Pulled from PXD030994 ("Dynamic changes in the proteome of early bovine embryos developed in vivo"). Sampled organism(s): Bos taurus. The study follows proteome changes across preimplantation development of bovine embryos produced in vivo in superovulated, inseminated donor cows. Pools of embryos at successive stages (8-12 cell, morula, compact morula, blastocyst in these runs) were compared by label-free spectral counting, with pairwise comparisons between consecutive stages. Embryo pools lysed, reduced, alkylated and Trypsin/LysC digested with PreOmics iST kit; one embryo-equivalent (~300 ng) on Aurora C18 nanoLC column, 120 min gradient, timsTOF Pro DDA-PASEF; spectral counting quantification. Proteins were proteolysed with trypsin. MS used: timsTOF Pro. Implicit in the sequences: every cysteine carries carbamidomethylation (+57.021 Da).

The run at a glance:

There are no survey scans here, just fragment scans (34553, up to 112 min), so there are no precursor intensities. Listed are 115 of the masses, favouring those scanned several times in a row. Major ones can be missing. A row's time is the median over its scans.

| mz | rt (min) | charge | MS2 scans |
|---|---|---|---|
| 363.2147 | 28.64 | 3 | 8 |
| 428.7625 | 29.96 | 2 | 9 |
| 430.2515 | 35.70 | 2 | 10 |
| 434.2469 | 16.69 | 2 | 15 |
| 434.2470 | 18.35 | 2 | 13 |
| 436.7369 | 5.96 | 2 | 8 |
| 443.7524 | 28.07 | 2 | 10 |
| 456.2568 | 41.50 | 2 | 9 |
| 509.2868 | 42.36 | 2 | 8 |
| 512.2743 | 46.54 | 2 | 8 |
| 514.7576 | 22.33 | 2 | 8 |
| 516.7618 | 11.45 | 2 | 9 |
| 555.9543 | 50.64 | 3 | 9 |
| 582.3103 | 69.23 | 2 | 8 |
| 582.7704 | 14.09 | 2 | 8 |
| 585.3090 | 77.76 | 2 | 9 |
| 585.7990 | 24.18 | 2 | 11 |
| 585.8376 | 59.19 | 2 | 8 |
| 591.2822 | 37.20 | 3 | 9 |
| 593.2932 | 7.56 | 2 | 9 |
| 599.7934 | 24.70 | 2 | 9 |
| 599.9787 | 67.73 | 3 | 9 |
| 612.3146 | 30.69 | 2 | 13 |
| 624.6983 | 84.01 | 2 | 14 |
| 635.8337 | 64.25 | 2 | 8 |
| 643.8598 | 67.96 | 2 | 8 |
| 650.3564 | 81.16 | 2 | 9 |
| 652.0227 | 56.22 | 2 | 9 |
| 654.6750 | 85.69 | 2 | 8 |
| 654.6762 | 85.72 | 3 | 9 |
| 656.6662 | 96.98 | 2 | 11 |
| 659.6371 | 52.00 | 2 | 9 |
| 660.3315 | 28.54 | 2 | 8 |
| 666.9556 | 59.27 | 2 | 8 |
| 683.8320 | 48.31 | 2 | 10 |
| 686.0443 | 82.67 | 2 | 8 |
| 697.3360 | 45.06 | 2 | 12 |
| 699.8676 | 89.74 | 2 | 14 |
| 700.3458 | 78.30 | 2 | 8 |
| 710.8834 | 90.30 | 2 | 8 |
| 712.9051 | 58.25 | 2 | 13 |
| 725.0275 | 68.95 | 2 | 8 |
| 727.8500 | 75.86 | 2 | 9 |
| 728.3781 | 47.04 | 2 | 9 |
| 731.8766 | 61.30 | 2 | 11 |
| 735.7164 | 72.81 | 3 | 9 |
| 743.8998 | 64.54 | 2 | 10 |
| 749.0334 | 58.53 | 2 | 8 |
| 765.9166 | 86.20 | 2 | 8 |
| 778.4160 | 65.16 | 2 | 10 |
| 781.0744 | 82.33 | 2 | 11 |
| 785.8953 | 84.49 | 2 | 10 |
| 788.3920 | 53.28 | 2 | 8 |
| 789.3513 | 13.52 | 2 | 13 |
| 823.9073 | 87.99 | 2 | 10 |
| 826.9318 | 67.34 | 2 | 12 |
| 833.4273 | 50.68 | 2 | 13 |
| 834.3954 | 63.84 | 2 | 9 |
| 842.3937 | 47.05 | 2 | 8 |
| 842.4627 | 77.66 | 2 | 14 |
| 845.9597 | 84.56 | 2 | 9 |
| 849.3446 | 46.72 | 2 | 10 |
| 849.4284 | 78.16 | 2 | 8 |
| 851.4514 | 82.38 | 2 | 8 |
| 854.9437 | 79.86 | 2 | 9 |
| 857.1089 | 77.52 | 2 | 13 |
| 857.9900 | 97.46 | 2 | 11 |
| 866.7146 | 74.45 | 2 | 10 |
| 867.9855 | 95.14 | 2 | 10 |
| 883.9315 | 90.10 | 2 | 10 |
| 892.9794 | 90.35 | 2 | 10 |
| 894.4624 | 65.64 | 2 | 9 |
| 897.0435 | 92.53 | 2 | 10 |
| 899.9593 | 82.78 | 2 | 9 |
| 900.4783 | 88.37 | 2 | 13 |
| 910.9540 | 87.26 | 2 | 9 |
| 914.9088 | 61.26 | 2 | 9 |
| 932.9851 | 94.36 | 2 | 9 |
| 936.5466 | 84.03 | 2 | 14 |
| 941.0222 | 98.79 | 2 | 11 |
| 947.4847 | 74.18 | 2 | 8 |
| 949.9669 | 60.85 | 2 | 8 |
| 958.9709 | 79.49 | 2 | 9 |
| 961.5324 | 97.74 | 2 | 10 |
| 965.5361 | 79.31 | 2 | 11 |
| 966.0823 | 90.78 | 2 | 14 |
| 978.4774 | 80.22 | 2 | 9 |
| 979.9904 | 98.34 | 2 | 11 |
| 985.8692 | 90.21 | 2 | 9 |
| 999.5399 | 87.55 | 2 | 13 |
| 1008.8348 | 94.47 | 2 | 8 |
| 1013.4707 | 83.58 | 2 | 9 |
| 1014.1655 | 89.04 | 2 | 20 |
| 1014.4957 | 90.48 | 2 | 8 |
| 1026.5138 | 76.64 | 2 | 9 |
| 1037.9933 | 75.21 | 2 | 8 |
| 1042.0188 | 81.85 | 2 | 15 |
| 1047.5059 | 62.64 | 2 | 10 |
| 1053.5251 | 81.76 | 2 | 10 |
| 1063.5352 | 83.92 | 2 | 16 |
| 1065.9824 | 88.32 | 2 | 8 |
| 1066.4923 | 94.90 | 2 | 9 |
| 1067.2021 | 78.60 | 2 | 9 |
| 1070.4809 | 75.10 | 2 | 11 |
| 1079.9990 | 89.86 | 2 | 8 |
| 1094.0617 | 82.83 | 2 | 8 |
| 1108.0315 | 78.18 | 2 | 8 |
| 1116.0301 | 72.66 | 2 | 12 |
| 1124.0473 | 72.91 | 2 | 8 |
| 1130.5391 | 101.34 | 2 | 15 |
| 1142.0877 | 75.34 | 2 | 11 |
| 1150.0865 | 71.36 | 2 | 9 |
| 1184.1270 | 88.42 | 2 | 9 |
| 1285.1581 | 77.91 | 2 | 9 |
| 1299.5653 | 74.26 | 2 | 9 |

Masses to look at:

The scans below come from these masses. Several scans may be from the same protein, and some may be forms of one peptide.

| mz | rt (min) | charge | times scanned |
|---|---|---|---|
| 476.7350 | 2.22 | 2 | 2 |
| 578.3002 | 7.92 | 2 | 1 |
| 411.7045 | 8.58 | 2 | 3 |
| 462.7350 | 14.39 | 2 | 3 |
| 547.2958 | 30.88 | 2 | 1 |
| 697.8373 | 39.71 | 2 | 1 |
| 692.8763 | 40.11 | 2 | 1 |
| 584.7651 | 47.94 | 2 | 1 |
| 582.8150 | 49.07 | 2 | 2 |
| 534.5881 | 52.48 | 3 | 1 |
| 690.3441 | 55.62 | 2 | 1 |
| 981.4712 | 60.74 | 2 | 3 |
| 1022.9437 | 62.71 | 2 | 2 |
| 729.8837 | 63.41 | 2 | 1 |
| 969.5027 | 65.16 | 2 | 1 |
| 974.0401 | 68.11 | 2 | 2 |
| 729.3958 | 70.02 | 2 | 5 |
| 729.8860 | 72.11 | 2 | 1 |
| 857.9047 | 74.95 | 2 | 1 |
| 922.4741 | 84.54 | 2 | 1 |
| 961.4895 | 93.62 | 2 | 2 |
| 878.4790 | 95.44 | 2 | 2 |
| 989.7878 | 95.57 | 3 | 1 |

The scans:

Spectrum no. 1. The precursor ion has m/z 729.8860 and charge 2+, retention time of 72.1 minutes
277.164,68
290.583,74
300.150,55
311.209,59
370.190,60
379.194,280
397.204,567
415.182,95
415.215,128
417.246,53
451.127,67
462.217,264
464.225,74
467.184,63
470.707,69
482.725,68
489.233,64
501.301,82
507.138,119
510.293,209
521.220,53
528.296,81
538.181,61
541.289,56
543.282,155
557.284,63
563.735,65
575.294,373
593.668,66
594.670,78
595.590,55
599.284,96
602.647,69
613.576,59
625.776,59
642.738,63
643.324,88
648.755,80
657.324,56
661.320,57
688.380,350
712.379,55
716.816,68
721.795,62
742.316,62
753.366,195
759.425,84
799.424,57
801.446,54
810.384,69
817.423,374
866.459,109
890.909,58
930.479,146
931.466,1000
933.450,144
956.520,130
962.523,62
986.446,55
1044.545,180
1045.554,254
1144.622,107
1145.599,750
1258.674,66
Proposed sequence: EAITINQ(deam)LLADEK
Confidence: 0.70
Alternative assignments: EAITIN(deam)QLLADEK (confidence 0.30)
Too few site-determining ions to place the modification firmly.
From: Protein-arginine deiminase (PADI6, A0AAA9TGP5)
Fragments explained for the first candidate:
462.217: y4
575.294: y5
688.380: y6
817.423: y7
931.466: y8
1044.545: y9
1145.599: y10
1258.674: y11
415.215: b4
528.296: b5
557.284: y5-H2O
397.204: b4-H2O
510.293: b5-H2O
753.366: b7-H2O
866.459: b8-H2O
300.150: int. LAD

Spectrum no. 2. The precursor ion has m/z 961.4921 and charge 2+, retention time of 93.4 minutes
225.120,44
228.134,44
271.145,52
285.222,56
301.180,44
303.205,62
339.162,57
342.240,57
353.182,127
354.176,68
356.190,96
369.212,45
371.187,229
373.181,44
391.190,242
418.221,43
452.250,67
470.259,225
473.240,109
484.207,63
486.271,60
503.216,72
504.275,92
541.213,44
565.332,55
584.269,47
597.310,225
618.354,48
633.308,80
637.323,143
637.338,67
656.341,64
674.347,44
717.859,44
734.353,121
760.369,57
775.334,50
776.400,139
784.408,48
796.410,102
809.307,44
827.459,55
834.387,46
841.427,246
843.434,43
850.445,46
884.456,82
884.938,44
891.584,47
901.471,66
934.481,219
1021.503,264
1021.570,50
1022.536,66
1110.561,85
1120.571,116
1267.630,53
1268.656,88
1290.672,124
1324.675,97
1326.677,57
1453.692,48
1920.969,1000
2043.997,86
Proposed sequence: ELQVQGFVSTVTELSER
Confidence: 0.99
From: Protein-arginine deiminase (PADI6, A0AAA9TGP5)
Peaks accounted for:
391.190: y3
504.275: y4
633.308: y5
734.353: y6
934.481: y8
1021.503: y9
1120.571: y10
1267.630: y11
1324.675: y12
776.400: y14^2
371.187: b3
470.259: b4
901.471: b8
373.181: y3-H2O
486.271: y4-H2O
717.859: y13-H2O^2
225.120: b2-H2O
353.182: b3-H2O
452.250: b4-H2O
637.338: b6-H2O
784.408: b7-H2O
884.456: b8-NH3
356.190: int. QVQ

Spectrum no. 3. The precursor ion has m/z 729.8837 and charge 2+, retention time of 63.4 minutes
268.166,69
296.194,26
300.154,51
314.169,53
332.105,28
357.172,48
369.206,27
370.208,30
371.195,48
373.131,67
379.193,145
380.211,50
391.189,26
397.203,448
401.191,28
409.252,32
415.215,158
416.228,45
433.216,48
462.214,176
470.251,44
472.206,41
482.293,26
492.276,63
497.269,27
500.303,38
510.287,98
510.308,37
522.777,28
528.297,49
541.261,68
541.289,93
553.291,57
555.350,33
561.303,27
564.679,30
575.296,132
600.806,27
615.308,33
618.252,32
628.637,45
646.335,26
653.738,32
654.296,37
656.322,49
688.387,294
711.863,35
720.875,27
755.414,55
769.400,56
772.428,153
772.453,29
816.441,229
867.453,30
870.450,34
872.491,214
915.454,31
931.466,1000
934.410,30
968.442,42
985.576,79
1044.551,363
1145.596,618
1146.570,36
Proposed sequence: EAITIN(deam)QLLADEK
Confidence: 0.99
From: Protein-arginine deiminase (PADI6, A0AAA9TGP5)
Peaks accounted for:
462.214: y4
575.296: y5
688.387: y6
816.441: y7
931.466: y8
1044.551: y9
522.777: y9^2
1145.596: y10
314.169: b3
415.215: b4
528.297: b5
397.203: b4-H2O
510.287: b5-H2O
500.303: a5
720.875: precursor-H2O^2
300.154: int. LAD
357.172: int. IN(deam)Q

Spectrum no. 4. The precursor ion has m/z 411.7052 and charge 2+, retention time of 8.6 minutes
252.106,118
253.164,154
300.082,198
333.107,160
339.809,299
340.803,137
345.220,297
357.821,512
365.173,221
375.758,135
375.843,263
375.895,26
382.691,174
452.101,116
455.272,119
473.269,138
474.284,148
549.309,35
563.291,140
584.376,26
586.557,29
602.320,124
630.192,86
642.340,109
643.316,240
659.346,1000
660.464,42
Proposed sequence: YGEQGLR
Confidence: 0.95
From: DnaJ homolog subfamily A member 2 (DNAJA2, Q2HJ94)
Peaks accounted for:
345.220: y3
602.320: y5
659.346: y6
455.272: y4-H2O

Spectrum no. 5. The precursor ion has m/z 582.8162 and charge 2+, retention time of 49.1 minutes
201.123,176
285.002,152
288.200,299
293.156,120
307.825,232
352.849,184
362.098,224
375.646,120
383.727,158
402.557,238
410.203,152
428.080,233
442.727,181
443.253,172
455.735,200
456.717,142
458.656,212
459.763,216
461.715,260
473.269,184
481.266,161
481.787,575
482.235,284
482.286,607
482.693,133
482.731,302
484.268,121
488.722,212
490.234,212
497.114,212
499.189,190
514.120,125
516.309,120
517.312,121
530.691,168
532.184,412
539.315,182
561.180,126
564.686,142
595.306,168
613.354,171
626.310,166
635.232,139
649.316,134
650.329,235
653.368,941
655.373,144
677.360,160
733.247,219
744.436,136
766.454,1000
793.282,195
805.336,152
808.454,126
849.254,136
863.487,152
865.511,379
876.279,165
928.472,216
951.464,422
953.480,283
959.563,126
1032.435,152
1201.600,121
Proposed sequence: SDPVLHIDLR
Confidence: 0.99
From: Phosphopantothenoylcysteine decarboxylase (PPCDC, A0A3Q1MNK4)
Peaks accounted for:
288.200: y2
516.309: y4
653.368: y5
766.454: y6
383.727: y6^2
865.511: y7
481.787: y8^2
649.316: b6
473.269: y8-NH3^2
482.286: y8^2+i

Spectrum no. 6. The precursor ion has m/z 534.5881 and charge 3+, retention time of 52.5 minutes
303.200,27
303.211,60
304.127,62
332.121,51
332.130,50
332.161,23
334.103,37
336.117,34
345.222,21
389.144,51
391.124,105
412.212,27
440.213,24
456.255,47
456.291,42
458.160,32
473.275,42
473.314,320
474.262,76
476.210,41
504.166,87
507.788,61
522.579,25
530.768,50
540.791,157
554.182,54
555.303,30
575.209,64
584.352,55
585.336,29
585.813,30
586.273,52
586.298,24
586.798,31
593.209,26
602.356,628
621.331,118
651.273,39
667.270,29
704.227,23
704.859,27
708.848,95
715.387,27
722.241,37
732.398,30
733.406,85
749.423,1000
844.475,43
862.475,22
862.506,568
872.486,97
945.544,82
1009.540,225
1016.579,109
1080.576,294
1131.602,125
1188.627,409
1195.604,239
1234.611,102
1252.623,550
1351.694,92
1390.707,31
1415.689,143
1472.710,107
Proposed sequence: EGYGDAM(ox)LFEGLRK
Confidence: 0.99
From: Protein-arginine deiminase (PADI6, A0AAA9TGP5)
Peaks accounted for:
303.211: y2
473.314: y4
602.356: y5
749.423: y6
862.506: y7
1009.540: y8
1080.576: y9
540.791: y9^2
1195.604: y10
1252.623: y11
1415.689: y12
1472.710: y13
593.209: b6
456.291: y4-NH3
584.352: y5-H2O
732.398: y6-NH3
945.544: y8-CH4SO
1016.579: y9-CH4SO
1131.602: y10-CH4SO
1188.627: y11-CH4SO
1234.611: y11-H2O
1351.694: y12-CH4SO
332.121: b3-H2O
389.144: b4-H2O
504.166: b5-H2O
575.209: b6-H2O
722.241: b7-H2O
332.161: int. AM(ox)L
334.103: int. DAM(ox)
336.117: int. YGD
391.124: int. GDAM(ox)
456.255: int. EGLR

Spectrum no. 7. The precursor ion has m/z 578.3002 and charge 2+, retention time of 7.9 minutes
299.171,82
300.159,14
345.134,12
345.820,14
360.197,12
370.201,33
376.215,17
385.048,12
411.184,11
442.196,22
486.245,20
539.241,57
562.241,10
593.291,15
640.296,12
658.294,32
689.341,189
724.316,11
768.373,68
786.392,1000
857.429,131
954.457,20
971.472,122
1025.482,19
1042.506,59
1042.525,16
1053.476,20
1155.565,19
Proposed sequence: IANAPPSEQTK
Confidence: 0.99
From: Protein-arginine deiminase (PADI6, A0AAA9TGP5)
Peaks accounted for:
376.215: y3
689.341: y6
786.392: y7
857.429: y8
971.472: y9
486.245: y9^2
1042.525: y10
299.171: b3
370.201: b4
768.373: y7-H2O
954.457: y9-NH3
1025.482: y10-NH3
411.184: int. PPSE
539.241: int. PPSEQ

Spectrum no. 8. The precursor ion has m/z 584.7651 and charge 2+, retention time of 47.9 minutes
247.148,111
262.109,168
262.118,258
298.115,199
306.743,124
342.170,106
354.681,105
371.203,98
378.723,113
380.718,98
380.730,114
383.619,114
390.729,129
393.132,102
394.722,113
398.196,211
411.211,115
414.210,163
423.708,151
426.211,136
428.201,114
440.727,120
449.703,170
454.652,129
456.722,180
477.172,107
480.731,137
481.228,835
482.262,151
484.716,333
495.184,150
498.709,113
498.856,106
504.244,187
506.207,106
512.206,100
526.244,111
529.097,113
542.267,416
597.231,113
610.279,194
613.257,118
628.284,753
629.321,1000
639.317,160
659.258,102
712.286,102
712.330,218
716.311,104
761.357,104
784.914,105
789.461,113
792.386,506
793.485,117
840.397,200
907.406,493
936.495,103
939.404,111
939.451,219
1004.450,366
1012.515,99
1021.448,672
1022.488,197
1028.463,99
Proposed sequence: FNDYFATYK
Confidence: 0.99
From: Envelope protein syncytin-rum1 (A0ABI0P474)
Peaks accounted for:
411.211: y3
482.262: y4
629.321: y5
792.386: y6
907.406: y7
1021.448: y8
262.118: b2

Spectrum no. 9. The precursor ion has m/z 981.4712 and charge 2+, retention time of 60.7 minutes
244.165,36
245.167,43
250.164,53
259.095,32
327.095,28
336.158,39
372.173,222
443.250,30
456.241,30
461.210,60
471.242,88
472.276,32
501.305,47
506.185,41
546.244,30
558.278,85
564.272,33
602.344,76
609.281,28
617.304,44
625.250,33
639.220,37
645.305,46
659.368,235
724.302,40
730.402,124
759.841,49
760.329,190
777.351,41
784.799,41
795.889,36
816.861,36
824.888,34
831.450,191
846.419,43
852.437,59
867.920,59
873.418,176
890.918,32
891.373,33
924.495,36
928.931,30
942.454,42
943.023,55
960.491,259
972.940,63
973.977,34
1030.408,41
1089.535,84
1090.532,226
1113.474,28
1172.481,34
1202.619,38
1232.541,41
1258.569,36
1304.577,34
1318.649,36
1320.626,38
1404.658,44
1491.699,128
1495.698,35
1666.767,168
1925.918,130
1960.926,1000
Proposed sequence: EELVSSDLEETAGTGSLPK
Confidence: 0.99
From: Nucleolar protein 56 (NOP56, Q3SZ63)
Peaks accounted for:
244.165: y2
501.305: y5
602.344: y6
659.368: y7
730.402: y8
831.450: y9
960.491: y10
1089.535: y11
1202.619: y12
1404.658: y14
1491.699: y15
795.889: y16^2
852.437: y17^2
259.095: b2
372.173: b3
471.242: b4
558.278: b5
645.305: b6
760.329: b7
873.418: b8
1232.541: b11
1113.474: b10-H2O
443.250: a4

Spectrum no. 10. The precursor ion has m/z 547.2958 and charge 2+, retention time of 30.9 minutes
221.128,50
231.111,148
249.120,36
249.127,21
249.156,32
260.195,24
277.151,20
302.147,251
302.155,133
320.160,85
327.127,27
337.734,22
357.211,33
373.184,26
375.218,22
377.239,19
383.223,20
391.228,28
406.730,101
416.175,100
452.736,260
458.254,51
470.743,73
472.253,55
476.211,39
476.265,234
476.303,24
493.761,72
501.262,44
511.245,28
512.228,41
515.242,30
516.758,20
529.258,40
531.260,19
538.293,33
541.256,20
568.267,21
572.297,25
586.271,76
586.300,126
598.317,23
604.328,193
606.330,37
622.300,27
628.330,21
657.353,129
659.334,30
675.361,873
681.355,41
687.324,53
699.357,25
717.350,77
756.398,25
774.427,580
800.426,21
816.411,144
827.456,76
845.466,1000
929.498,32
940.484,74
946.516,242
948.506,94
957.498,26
Proposed sequence: FTAVAQTDLK
Confidence: 0.99
From: Glia-derived nexin (SERPINE2, A0AAA9S3N0)
Peaks accounted for:
260.195: y2
375.218: y3
476.265: y4
604.328: y5
675.361: y6
774.427: y7
845.466: y8
946.516: y9
249.120: b2
320.160: b3
357.211: y3-H2O
458.254: y4-H2O
657.353: y6-H2O
827.456: y8-H2O
929.498: y9-NH3
231.111: b2-H2O
302.147: b3-H2O
472.253: b5-H2O
221.128: a2
538.293: precursor-H2O^2
416.175: int. AQTD

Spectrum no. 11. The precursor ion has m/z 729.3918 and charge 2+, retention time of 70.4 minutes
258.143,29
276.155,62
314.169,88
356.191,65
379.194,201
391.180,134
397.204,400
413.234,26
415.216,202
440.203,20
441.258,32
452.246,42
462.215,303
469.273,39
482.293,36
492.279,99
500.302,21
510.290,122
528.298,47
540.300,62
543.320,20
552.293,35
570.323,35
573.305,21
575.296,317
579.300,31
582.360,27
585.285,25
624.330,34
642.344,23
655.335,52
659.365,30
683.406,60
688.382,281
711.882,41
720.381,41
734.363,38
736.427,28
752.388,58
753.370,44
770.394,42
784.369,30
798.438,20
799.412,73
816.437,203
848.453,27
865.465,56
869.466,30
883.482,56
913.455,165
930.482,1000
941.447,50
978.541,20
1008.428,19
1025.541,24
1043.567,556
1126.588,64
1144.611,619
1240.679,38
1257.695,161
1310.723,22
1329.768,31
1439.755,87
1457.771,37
Compared with scan 3, the neutral mass is about 0.98 Da lighter. Shared peaks include that scan's b3, b4, b5, y4, y5, y6 and y7. Shifted by that mass: that scan's y8 to 930.482, y9 to 1043.567, y10 to 1144.611.
Proposed sequence: EAITINQLLADEK
Confidence: 0.99
From: Protein-arginine deiminase (PADI6, A0AAA9TGP5)
Peaks accounted for:
276.155: y2
391.180: y3
462.215: y4
575.296: y5
688.382: y6
816.437: y7
930.482: y8
1043.567: y9
1144.611: y10
1257.695: y11
314.169: b3
415.216: b4
528.298: b5
642.344: b6
770.394: b7
883.482: b8
258.143: y2-H2O
799.412: y7-NH3
913.455: y8-NH3
1240.679: y11-NH3
1310.723: y12-H2O
397.204: b4-H2O
510.290: b5-H2O
624.330: b6-H2O
752.388: b7-H2O
753.370: b7-NH3
865.465: b8-H2O
500.302: a5
720.381: precursor-H2O^2
1457.771: precursor
356.191: int. INQ
413.234: int. LLAD
469.273: int. INQL

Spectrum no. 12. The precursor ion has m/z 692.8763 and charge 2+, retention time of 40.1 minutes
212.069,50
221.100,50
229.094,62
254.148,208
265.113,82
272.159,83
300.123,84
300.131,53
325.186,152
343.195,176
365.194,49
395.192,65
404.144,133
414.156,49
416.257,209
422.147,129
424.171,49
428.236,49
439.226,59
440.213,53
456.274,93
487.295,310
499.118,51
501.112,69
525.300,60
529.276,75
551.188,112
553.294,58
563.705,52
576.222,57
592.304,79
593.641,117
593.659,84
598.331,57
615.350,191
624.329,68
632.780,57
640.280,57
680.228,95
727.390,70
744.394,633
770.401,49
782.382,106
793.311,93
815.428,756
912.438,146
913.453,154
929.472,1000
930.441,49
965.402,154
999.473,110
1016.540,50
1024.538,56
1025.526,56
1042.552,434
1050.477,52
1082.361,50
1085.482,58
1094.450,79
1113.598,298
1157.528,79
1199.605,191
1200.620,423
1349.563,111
Proposed sequence: AISALNAEQAQIR
Confidence: 0.99
From: Envelope protein syncytin-rum1 (A0ABI0P474)
Peaks accounted for:
416.257: y3
487.295: y4
615.350: y5
744.394: y6
815.428: y7
929.472: y8
1042.552: y9
1113.598: y10
1200.620: y11
272.159: b3
343.195: b4
456.274: b5
770.401: b8
598.331: y5-NH3
912.438: y8-NH3
1024.538: y9-H2O
1025.526: y9-NH3
592.304: y11-NH3^2
254.148: b3-H2O
325.186: b4-H2O
553.294: b6-NH3
624.329: b7-NH3

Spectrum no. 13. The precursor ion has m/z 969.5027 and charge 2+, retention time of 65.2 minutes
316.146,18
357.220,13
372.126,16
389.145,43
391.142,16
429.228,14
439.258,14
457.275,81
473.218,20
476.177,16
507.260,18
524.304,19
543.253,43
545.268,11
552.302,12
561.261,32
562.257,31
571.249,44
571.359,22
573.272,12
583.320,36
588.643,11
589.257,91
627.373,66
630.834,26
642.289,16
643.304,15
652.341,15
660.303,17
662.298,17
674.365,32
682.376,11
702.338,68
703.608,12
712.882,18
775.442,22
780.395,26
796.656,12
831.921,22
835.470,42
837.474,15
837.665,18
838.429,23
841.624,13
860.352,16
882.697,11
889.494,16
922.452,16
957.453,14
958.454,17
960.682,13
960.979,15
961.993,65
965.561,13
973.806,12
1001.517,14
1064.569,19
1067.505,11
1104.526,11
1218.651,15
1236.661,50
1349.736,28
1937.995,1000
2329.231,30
Proposed sequence: CLDSILATTQAHGLPNVK
Confidence: 0.99
From: Methyltransferase-like 26 (METTL26, Q32KX8)
Peaks accounted for:
457.275: y4
627.373: y6
835.470: y8
1064.569: y10
583.320: y11^2
1236.661: y12
1349.736: y13
775.442: y15^2
889.494: y17^2
389.145: b3
476.177: b4
589.257: b5
702.338: b6
439.258: y4-H2O
1218.651: y12-H2O
571.249: b5-H2O
957.453: b9-H2O
561.261: a5
960.979: precursor-NH3^2
1937.995: precursor
316.146: int. LDS
429.228: int. LDSI

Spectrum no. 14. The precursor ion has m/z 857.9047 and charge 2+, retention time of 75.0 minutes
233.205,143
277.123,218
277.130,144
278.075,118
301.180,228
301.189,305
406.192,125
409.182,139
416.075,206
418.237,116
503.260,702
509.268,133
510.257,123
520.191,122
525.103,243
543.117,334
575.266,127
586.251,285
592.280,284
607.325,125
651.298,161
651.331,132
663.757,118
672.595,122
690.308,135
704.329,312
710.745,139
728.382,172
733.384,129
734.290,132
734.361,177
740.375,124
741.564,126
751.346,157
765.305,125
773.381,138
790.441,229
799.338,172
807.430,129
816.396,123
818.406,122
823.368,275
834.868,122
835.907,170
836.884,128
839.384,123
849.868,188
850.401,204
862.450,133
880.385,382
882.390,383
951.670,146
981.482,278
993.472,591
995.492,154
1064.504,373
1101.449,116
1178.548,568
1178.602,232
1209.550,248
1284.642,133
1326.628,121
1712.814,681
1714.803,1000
Proposed sequence: EFLFNAIETM(ox)PCVK
Confidence: 0.99
From: Ribonucleoside-diphosphate reductase subunit M2 (RRM2, A0AAA9TZT4)
Peaks accounted for:
503.260: y4
751.346: y6
880.385: y7
993.472: y8
1064.504: y9
1178.548: y10
277.123: b2
704.329: b6-H2O
818.406: b7-NH3
1714.803: precursor

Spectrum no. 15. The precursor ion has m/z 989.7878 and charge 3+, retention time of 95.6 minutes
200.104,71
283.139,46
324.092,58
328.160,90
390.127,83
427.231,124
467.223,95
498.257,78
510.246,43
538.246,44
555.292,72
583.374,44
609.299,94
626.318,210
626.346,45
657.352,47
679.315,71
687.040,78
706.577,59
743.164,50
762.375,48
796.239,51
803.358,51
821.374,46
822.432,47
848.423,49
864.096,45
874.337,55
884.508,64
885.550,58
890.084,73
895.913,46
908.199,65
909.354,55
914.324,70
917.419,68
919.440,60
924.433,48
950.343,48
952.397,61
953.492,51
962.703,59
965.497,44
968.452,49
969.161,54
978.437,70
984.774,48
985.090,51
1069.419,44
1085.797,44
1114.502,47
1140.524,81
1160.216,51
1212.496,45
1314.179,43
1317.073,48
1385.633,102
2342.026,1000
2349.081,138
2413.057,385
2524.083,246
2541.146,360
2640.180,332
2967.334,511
Proposed sequence: AQQVQAPVELFSDWLM(ox)TGHACEFMR
Confidence: 0.70
Alternative assignments: AQQVQAPVELFSDWLMTGHACEFM(ox)R (confidence 0.15)
Too few site-determining ions to place the modification firmly.
From: Protein-arginine deiminase (PADI6, A0AAA9TGP5)
Fragments explained for the first candidate:
952.397: y15^2
2342.026: y19
2413.057: y20
2541.146: y21
2640.180: y22
200.104: b2
328.160: b3
427.231: b4
555.292: b5
626.318: b6
822.432: b8
1114.502: y18-NH3^2
2349.081: y20-CH4SO
2524.083: y21-NH3
609.299: b6-NH3
968.452: precursor-CH4SO^3
2967.334: precursor

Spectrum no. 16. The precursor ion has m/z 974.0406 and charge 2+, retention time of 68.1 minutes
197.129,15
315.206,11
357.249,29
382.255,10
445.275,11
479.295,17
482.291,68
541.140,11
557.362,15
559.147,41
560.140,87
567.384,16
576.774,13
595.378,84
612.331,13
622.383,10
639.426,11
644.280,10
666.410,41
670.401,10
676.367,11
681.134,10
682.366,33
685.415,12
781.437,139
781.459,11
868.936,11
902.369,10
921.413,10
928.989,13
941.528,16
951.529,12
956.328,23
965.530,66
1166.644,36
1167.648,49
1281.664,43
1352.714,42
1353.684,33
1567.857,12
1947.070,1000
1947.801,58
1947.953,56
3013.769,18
Proposed sequence: VPLATIADPQQQQLSPLK
Confidence: 0.99
From: Ribonucleoside-diphosphate reductase subunit M2 (RRM2, A0AAA9TZT4)
Peaks accounted for:
357.249: y3
557.362: y5
685.415: y6
941.528: y8
1166.644: y10
1281.664: y11
1352.714: y12
197.129: b2
482.291: b5
595.378: b6
666.410: b7
781.437: b8
567.384: a6
965.530: precursor-NH3^2
1947.070: precursor
1167.648: y10+i

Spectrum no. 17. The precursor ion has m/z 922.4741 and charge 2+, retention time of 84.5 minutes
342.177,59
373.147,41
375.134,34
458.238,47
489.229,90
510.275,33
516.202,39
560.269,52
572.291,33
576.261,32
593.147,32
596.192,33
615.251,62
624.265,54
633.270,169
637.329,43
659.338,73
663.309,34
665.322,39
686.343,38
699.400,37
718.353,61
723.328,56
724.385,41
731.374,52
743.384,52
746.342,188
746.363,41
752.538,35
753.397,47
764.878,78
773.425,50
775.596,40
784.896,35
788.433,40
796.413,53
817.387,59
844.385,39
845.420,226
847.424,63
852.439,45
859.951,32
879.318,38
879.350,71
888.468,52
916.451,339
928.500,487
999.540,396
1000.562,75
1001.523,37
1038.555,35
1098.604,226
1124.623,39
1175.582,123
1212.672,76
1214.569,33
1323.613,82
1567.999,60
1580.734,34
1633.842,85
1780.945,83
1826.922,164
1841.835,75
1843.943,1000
Proposed sequence: WADLM(ox)LVAPLDANTLGK
Confidence: 0.90
From: Phosphopantothenoylcysteine decarboxylase (PPCDC, A0A3Q1MNK4)
Peaks accounted for:
928.500: y9
999.540: y10
1098.604: y11
373.147: b3
633.270: b5
746.342: b6
845.420: b7
916.451: b8
615.251: b5-H2O
1633.842: b16-CH4SO
718.353: a6
1843.943: precursor

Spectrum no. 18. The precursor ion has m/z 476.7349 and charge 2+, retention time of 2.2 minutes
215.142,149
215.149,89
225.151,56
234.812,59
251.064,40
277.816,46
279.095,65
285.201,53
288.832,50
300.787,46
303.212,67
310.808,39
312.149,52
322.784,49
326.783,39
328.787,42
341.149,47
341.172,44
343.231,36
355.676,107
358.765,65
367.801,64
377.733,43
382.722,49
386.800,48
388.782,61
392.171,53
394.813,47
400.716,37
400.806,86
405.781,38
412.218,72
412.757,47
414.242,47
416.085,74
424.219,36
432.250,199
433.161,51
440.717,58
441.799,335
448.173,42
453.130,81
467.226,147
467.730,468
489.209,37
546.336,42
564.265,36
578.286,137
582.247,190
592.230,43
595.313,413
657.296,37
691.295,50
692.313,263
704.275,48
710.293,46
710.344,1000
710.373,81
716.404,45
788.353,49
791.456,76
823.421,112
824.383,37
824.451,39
Proposed sequence: ELDYERK
Confidence: 0.99
From: Tropomyosin alpha-4 chain (TPM1, A0A3Q1N0N4)
Peaks accounted for:
303.212: y2
432.250: y3
595.313: y4
710.344: y5
355.676: y5^2
823.421: y6
412.218: y6^2
285.201: y2-H2O
414.242: y3-H2O
578.286: y4-NH3
788.353: b6-H2O
215.142: a2
467.730: precursor-H2O^2
279.095: int. DY

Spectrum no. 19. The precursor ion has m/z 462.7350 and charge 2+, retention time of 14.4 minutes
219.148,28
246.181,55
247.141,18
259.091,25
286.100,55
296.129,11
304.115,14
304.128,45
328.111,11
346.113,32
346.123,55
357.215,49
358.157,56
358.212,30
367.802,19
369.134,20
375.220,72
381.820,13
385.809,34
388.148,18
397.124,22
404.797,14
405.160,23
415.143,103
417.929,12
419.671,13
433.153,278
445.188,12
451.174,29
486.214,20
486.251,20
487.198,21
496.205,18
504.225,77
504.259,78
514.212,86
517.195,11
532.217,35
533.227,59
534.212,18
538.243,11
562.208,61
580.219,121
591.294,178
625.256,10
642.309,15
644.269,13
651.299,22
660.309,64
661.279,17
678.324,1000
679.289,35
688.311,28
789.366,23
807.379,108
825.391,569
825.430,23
Proposed sequence: VFSSEEVK
Confidence: 0.99
From: Protein-arginine deiminase (PADI6, A0AAA9TGP5)
Peaks accounted for:
246.181: y2
375.220: y3
504.259: y4
591.294: y5
678.324: y6
825.391: y7
247.141: b2
679.289: b6
357.215: y3-H2O
486.251: y4-H2O
660.309: y6-H2O
807.379: y7-H2O
661.279: b6-H2O
219.148: a2
259.091: int. EE
328.111: int. SEE-H2O
346.123: int. SEE
358.157: int. EEV
433.153: int. SSEE
445.188: int. SEEV

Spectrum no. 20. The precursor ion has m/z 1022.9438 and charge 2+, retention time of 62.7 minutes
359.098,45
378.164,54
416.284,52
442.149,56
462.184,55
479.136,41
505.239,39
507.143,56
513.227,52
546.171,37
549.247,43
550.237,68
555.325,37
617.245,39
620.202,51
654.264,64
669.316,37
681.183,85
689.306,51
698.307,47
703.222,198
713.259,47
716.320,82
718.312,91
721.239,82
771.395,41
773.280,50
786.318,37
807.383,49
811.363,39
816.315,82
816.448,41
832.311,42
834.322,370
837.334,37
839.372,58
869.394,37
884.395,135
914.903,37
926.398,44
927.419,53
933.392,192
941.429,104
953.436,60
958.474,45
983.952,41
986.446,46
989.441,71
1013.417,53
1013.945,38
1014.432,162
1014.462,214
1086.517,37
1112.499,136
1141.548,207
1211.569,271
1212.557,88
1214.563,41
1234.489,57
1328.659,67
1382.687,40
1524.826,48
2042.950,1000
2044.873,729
Proposed sequence: TDM(ox)DNQIVVSDYVQMDR
Confidence: 0.99
From: T-complex protein 1 subunit delta (CCT4, Q2T9X2)
Peaks accounted for:
549.247: y4
811.363: y6
926.398: y7
1013.417: y8
1112.499: y9
1211.569: y10
914.903: y15^2
479.136: b4
721.239: b6
834.322: b7
933.392: b8
703.222: b6-H2O
816.315: b7-H2O
869.394: b8-CH4SO
1014.462: b9-H2O
1013.945: precursor-H2O^2
1014.432: precursor-NH3^2
2044.873: precursor
378.164: int. DYV

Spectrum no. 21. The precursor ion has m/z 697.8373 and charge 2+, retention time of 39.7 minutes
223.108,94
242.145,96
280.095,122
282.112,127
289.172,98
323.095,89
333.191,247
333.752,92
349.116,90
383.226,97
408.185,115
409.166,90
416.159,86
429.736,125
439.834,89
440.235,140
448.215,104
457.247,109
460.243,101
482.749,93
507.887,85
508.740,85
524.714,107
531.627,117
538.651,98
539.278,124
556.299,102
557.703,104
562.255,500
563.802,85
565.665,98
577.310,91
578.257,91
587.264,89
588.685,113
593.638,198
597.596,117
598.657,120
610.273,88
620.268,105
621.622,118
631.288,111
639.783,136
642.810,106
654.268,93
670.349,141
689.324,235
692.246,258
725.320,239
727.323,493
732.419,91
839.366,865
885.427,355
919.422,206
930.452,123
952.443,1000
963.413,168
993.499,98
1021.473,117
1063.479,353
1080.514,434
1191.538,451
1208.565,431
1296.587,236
Proposed sequence: VSQQLNYNDWK
Confidence: 0.99
From: Envelope protein syncytin-rum1 (A0ABI0P474)
Peaks accounted for:
333.191: y2
448.215: y3
562.255: y4
725.320: y5
839.366: y6
952.443: y7
1080.514: y8
1208.565: y9
556.299: b5
670.349: b6
1063.479: y8-NH3
1191.538: y9-NH3
639.783: y10-NH3^2
539.278: b5-NH3
689.324: precursor-NH3^2

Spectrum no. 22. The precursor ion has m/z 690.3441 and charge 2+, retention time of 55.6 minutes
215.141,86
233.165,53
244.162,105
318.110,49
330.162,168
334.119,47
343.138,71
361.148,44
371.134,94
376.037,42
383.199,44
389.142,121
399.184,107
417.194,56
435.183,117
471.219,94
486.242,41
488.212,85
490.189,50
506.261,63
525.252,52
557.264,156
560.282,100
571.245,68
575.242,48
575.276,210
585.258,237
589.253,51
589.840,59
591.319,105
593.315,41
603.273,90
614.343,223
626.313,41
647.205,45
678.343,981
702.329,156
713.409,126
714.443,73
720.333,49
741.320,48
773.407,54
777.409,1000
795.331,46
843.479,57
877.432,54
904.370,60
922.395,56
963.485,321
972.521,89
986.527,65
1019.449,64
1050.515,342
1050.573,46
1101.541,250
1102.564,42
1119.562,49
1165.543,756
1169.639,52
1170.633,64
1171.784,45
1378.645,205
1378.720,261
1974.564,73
Proposed sequence: TIDSWVSTM(ox)VPK
Confidence: 0.99
From: Glia-derived nexin (SERPINE2, A0AAA9S3N0)
Peaks accounted for:
244.162: y2
591.319: y5
678.343: y6
777.409: y7
963.485: y8
1050.515: y9
1165.543: y10
215.141: b2
330.162: b3
417.194: b4
603.273: b5
702.329: b6
614.343: y6-CH4SO
713.409: y7-CH4SO
986.527: y9-CH4SO
1101.541: y10-CH4SO
399.184: b4-H2O
585.258: b5-H2O
1019.449: b9-H2O
575.276: a5
371.134: int. DSW-H2O
389.142: int. DSW
435.183: int. VSTM(ox)
488.212: int. DSWV

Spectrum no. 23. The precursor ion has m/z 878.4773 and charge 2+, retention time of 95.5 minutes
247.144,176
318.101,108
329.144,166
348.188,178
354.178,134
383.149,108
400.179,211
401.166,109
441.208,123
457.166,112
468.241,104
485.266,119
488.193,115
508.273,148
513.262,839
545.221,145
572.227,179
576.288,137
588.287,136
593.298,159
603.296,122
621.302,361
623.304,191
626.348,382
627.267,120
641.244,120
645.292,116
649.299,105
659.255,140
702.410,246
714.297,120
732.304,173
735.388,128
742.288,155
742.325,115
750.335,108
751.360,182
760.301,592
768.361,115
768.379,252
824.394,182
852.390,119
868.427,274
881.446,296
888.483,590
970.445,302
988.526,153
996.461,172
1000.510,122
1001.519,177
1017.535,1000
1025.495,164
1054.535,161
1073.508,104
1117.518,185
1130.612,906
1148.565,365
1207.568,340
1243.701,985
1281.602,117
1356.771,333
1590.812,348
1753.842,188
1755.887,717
Proposed sequence: VNDAIIIEWVNQTLK
Confidence: 0.99
From: Plastin-1 (PLS1, A6H742)
Peaks accounted for:
702.410: y6
888.483: y7
1017.535: y8
1130.612: y9
1243.701: y10
1356.771: y11
329.144: b3
400.179: b4
513.262: b5
626.348: b6
1054.535: b9
1000.510: y8-NH3
383.149: b4-NH3
485.266: a5

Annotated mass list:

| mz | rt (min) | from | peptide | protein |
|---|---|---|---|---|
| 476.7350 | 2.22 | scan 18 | ELDYERK | TPM1 |
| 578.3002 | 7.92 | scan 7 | IANAPPSEQTK | PADI6 |
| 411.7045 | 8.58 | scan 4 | YGEQGLR | DNAJA2 |
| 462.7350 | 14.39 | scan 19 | VFSSEEVK | PADI6 |
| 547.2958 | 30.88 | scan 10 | FTAVAQTDLK | SERPINE2 |
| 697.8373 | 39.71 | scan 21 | VSQQLNYNDWK | Envelope protein syncytin-rum1 (A0ABI0P474) |
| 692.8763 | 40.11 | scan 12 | AISALNAEQAQIR | Envelope protein syncytin-rum1 (A0ABI0P474) |
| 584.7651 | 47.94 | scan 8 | FNDYFATYK | Envelope protein syncytin-rum1 (A0ABI0P474) |
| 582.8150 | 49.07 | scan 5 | SDPVLHIDLR | PPCDC |
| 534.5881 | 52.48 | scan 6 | EGYGDAM(ox)LFEGLRK | PADI6 |
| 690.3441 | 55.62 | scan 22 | TIDSWVSTM(ox)VPK | SERPINE2 |
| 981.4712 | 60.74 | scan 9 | EELVSSDLEETAGTGSLPK | NOP56 |
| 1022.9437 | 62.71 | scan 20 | TDM(ox)DNQIVVSDYVQMDR | CCT4 |
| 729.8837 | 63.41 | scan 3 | EAITIN(deam)QLLADEK | PADI6 |
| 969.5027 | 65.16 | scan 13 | CLDSILATTQAHGLPNVK | METTL26 |
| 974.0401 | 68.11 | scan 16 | VPLATIADPQQQQLSPLK | RRM2 |
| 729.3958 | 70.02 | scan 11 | EAITINQLLADEK | PADI6 |
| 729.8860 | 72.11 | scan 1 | EAITINQ(deam)LLADEK (site uncertain) | PADI6 |
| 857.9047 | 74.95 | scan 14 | EFLFNAIETM(ox)PCVK | RRM2 |
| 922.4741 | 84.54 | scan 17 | WADLM(ox)LVAPLDANTLGK | PPCDC |
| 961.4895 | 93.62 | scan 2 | ELQVQGFVSTVTELSER | PADI6 |
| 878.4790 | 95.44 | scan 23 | VNDAIIIEWVNQTLK | PLS1 |
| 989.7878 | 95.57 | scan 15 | AQQVQAPVELFSDWLM(ox)TGHACEFMR (site uncertain) | PADI6 |

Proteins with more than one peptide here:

- Scans 1, 2, 3, 6, 7, 11, 15 and 19: 6 peptides of Protein-arginine deiminase (PADI6, A0AAA9TGP5). These scans cover residues 170-177, 316-332, 456-480, 514-527, 536-548 and 590-600 of its 688 residues.
- Scans 5 and 17: 2 peptides of Phosphopantothenoylcysteine decarboxylase (PPCDC, A0A3Q1MNK4). These scans cover residues 99-108 and 110-126 of its 256 residues.
- Scans 8, 12 and 21: 3 peptides of Envelope protein syncytin-rum1 (A0ABI0P474). These scans cover residues 122-130, 177-187 and 328-340 of its 477 residues.
- Scans 10 and 22: 2 peptides of Glia-derived nexin (SERPINE2, A0AAA9S3N0). These scans cover residues 300-311 and 320-329 of its 421 residues.
- Scans 14 and 16: 2 peptides of Ribonucleoside-diphosphate reductase subunit M2 (RRM2, A0AAA9TZT4). These scans cover residues 46-63 and 231-244 of its 429 residues.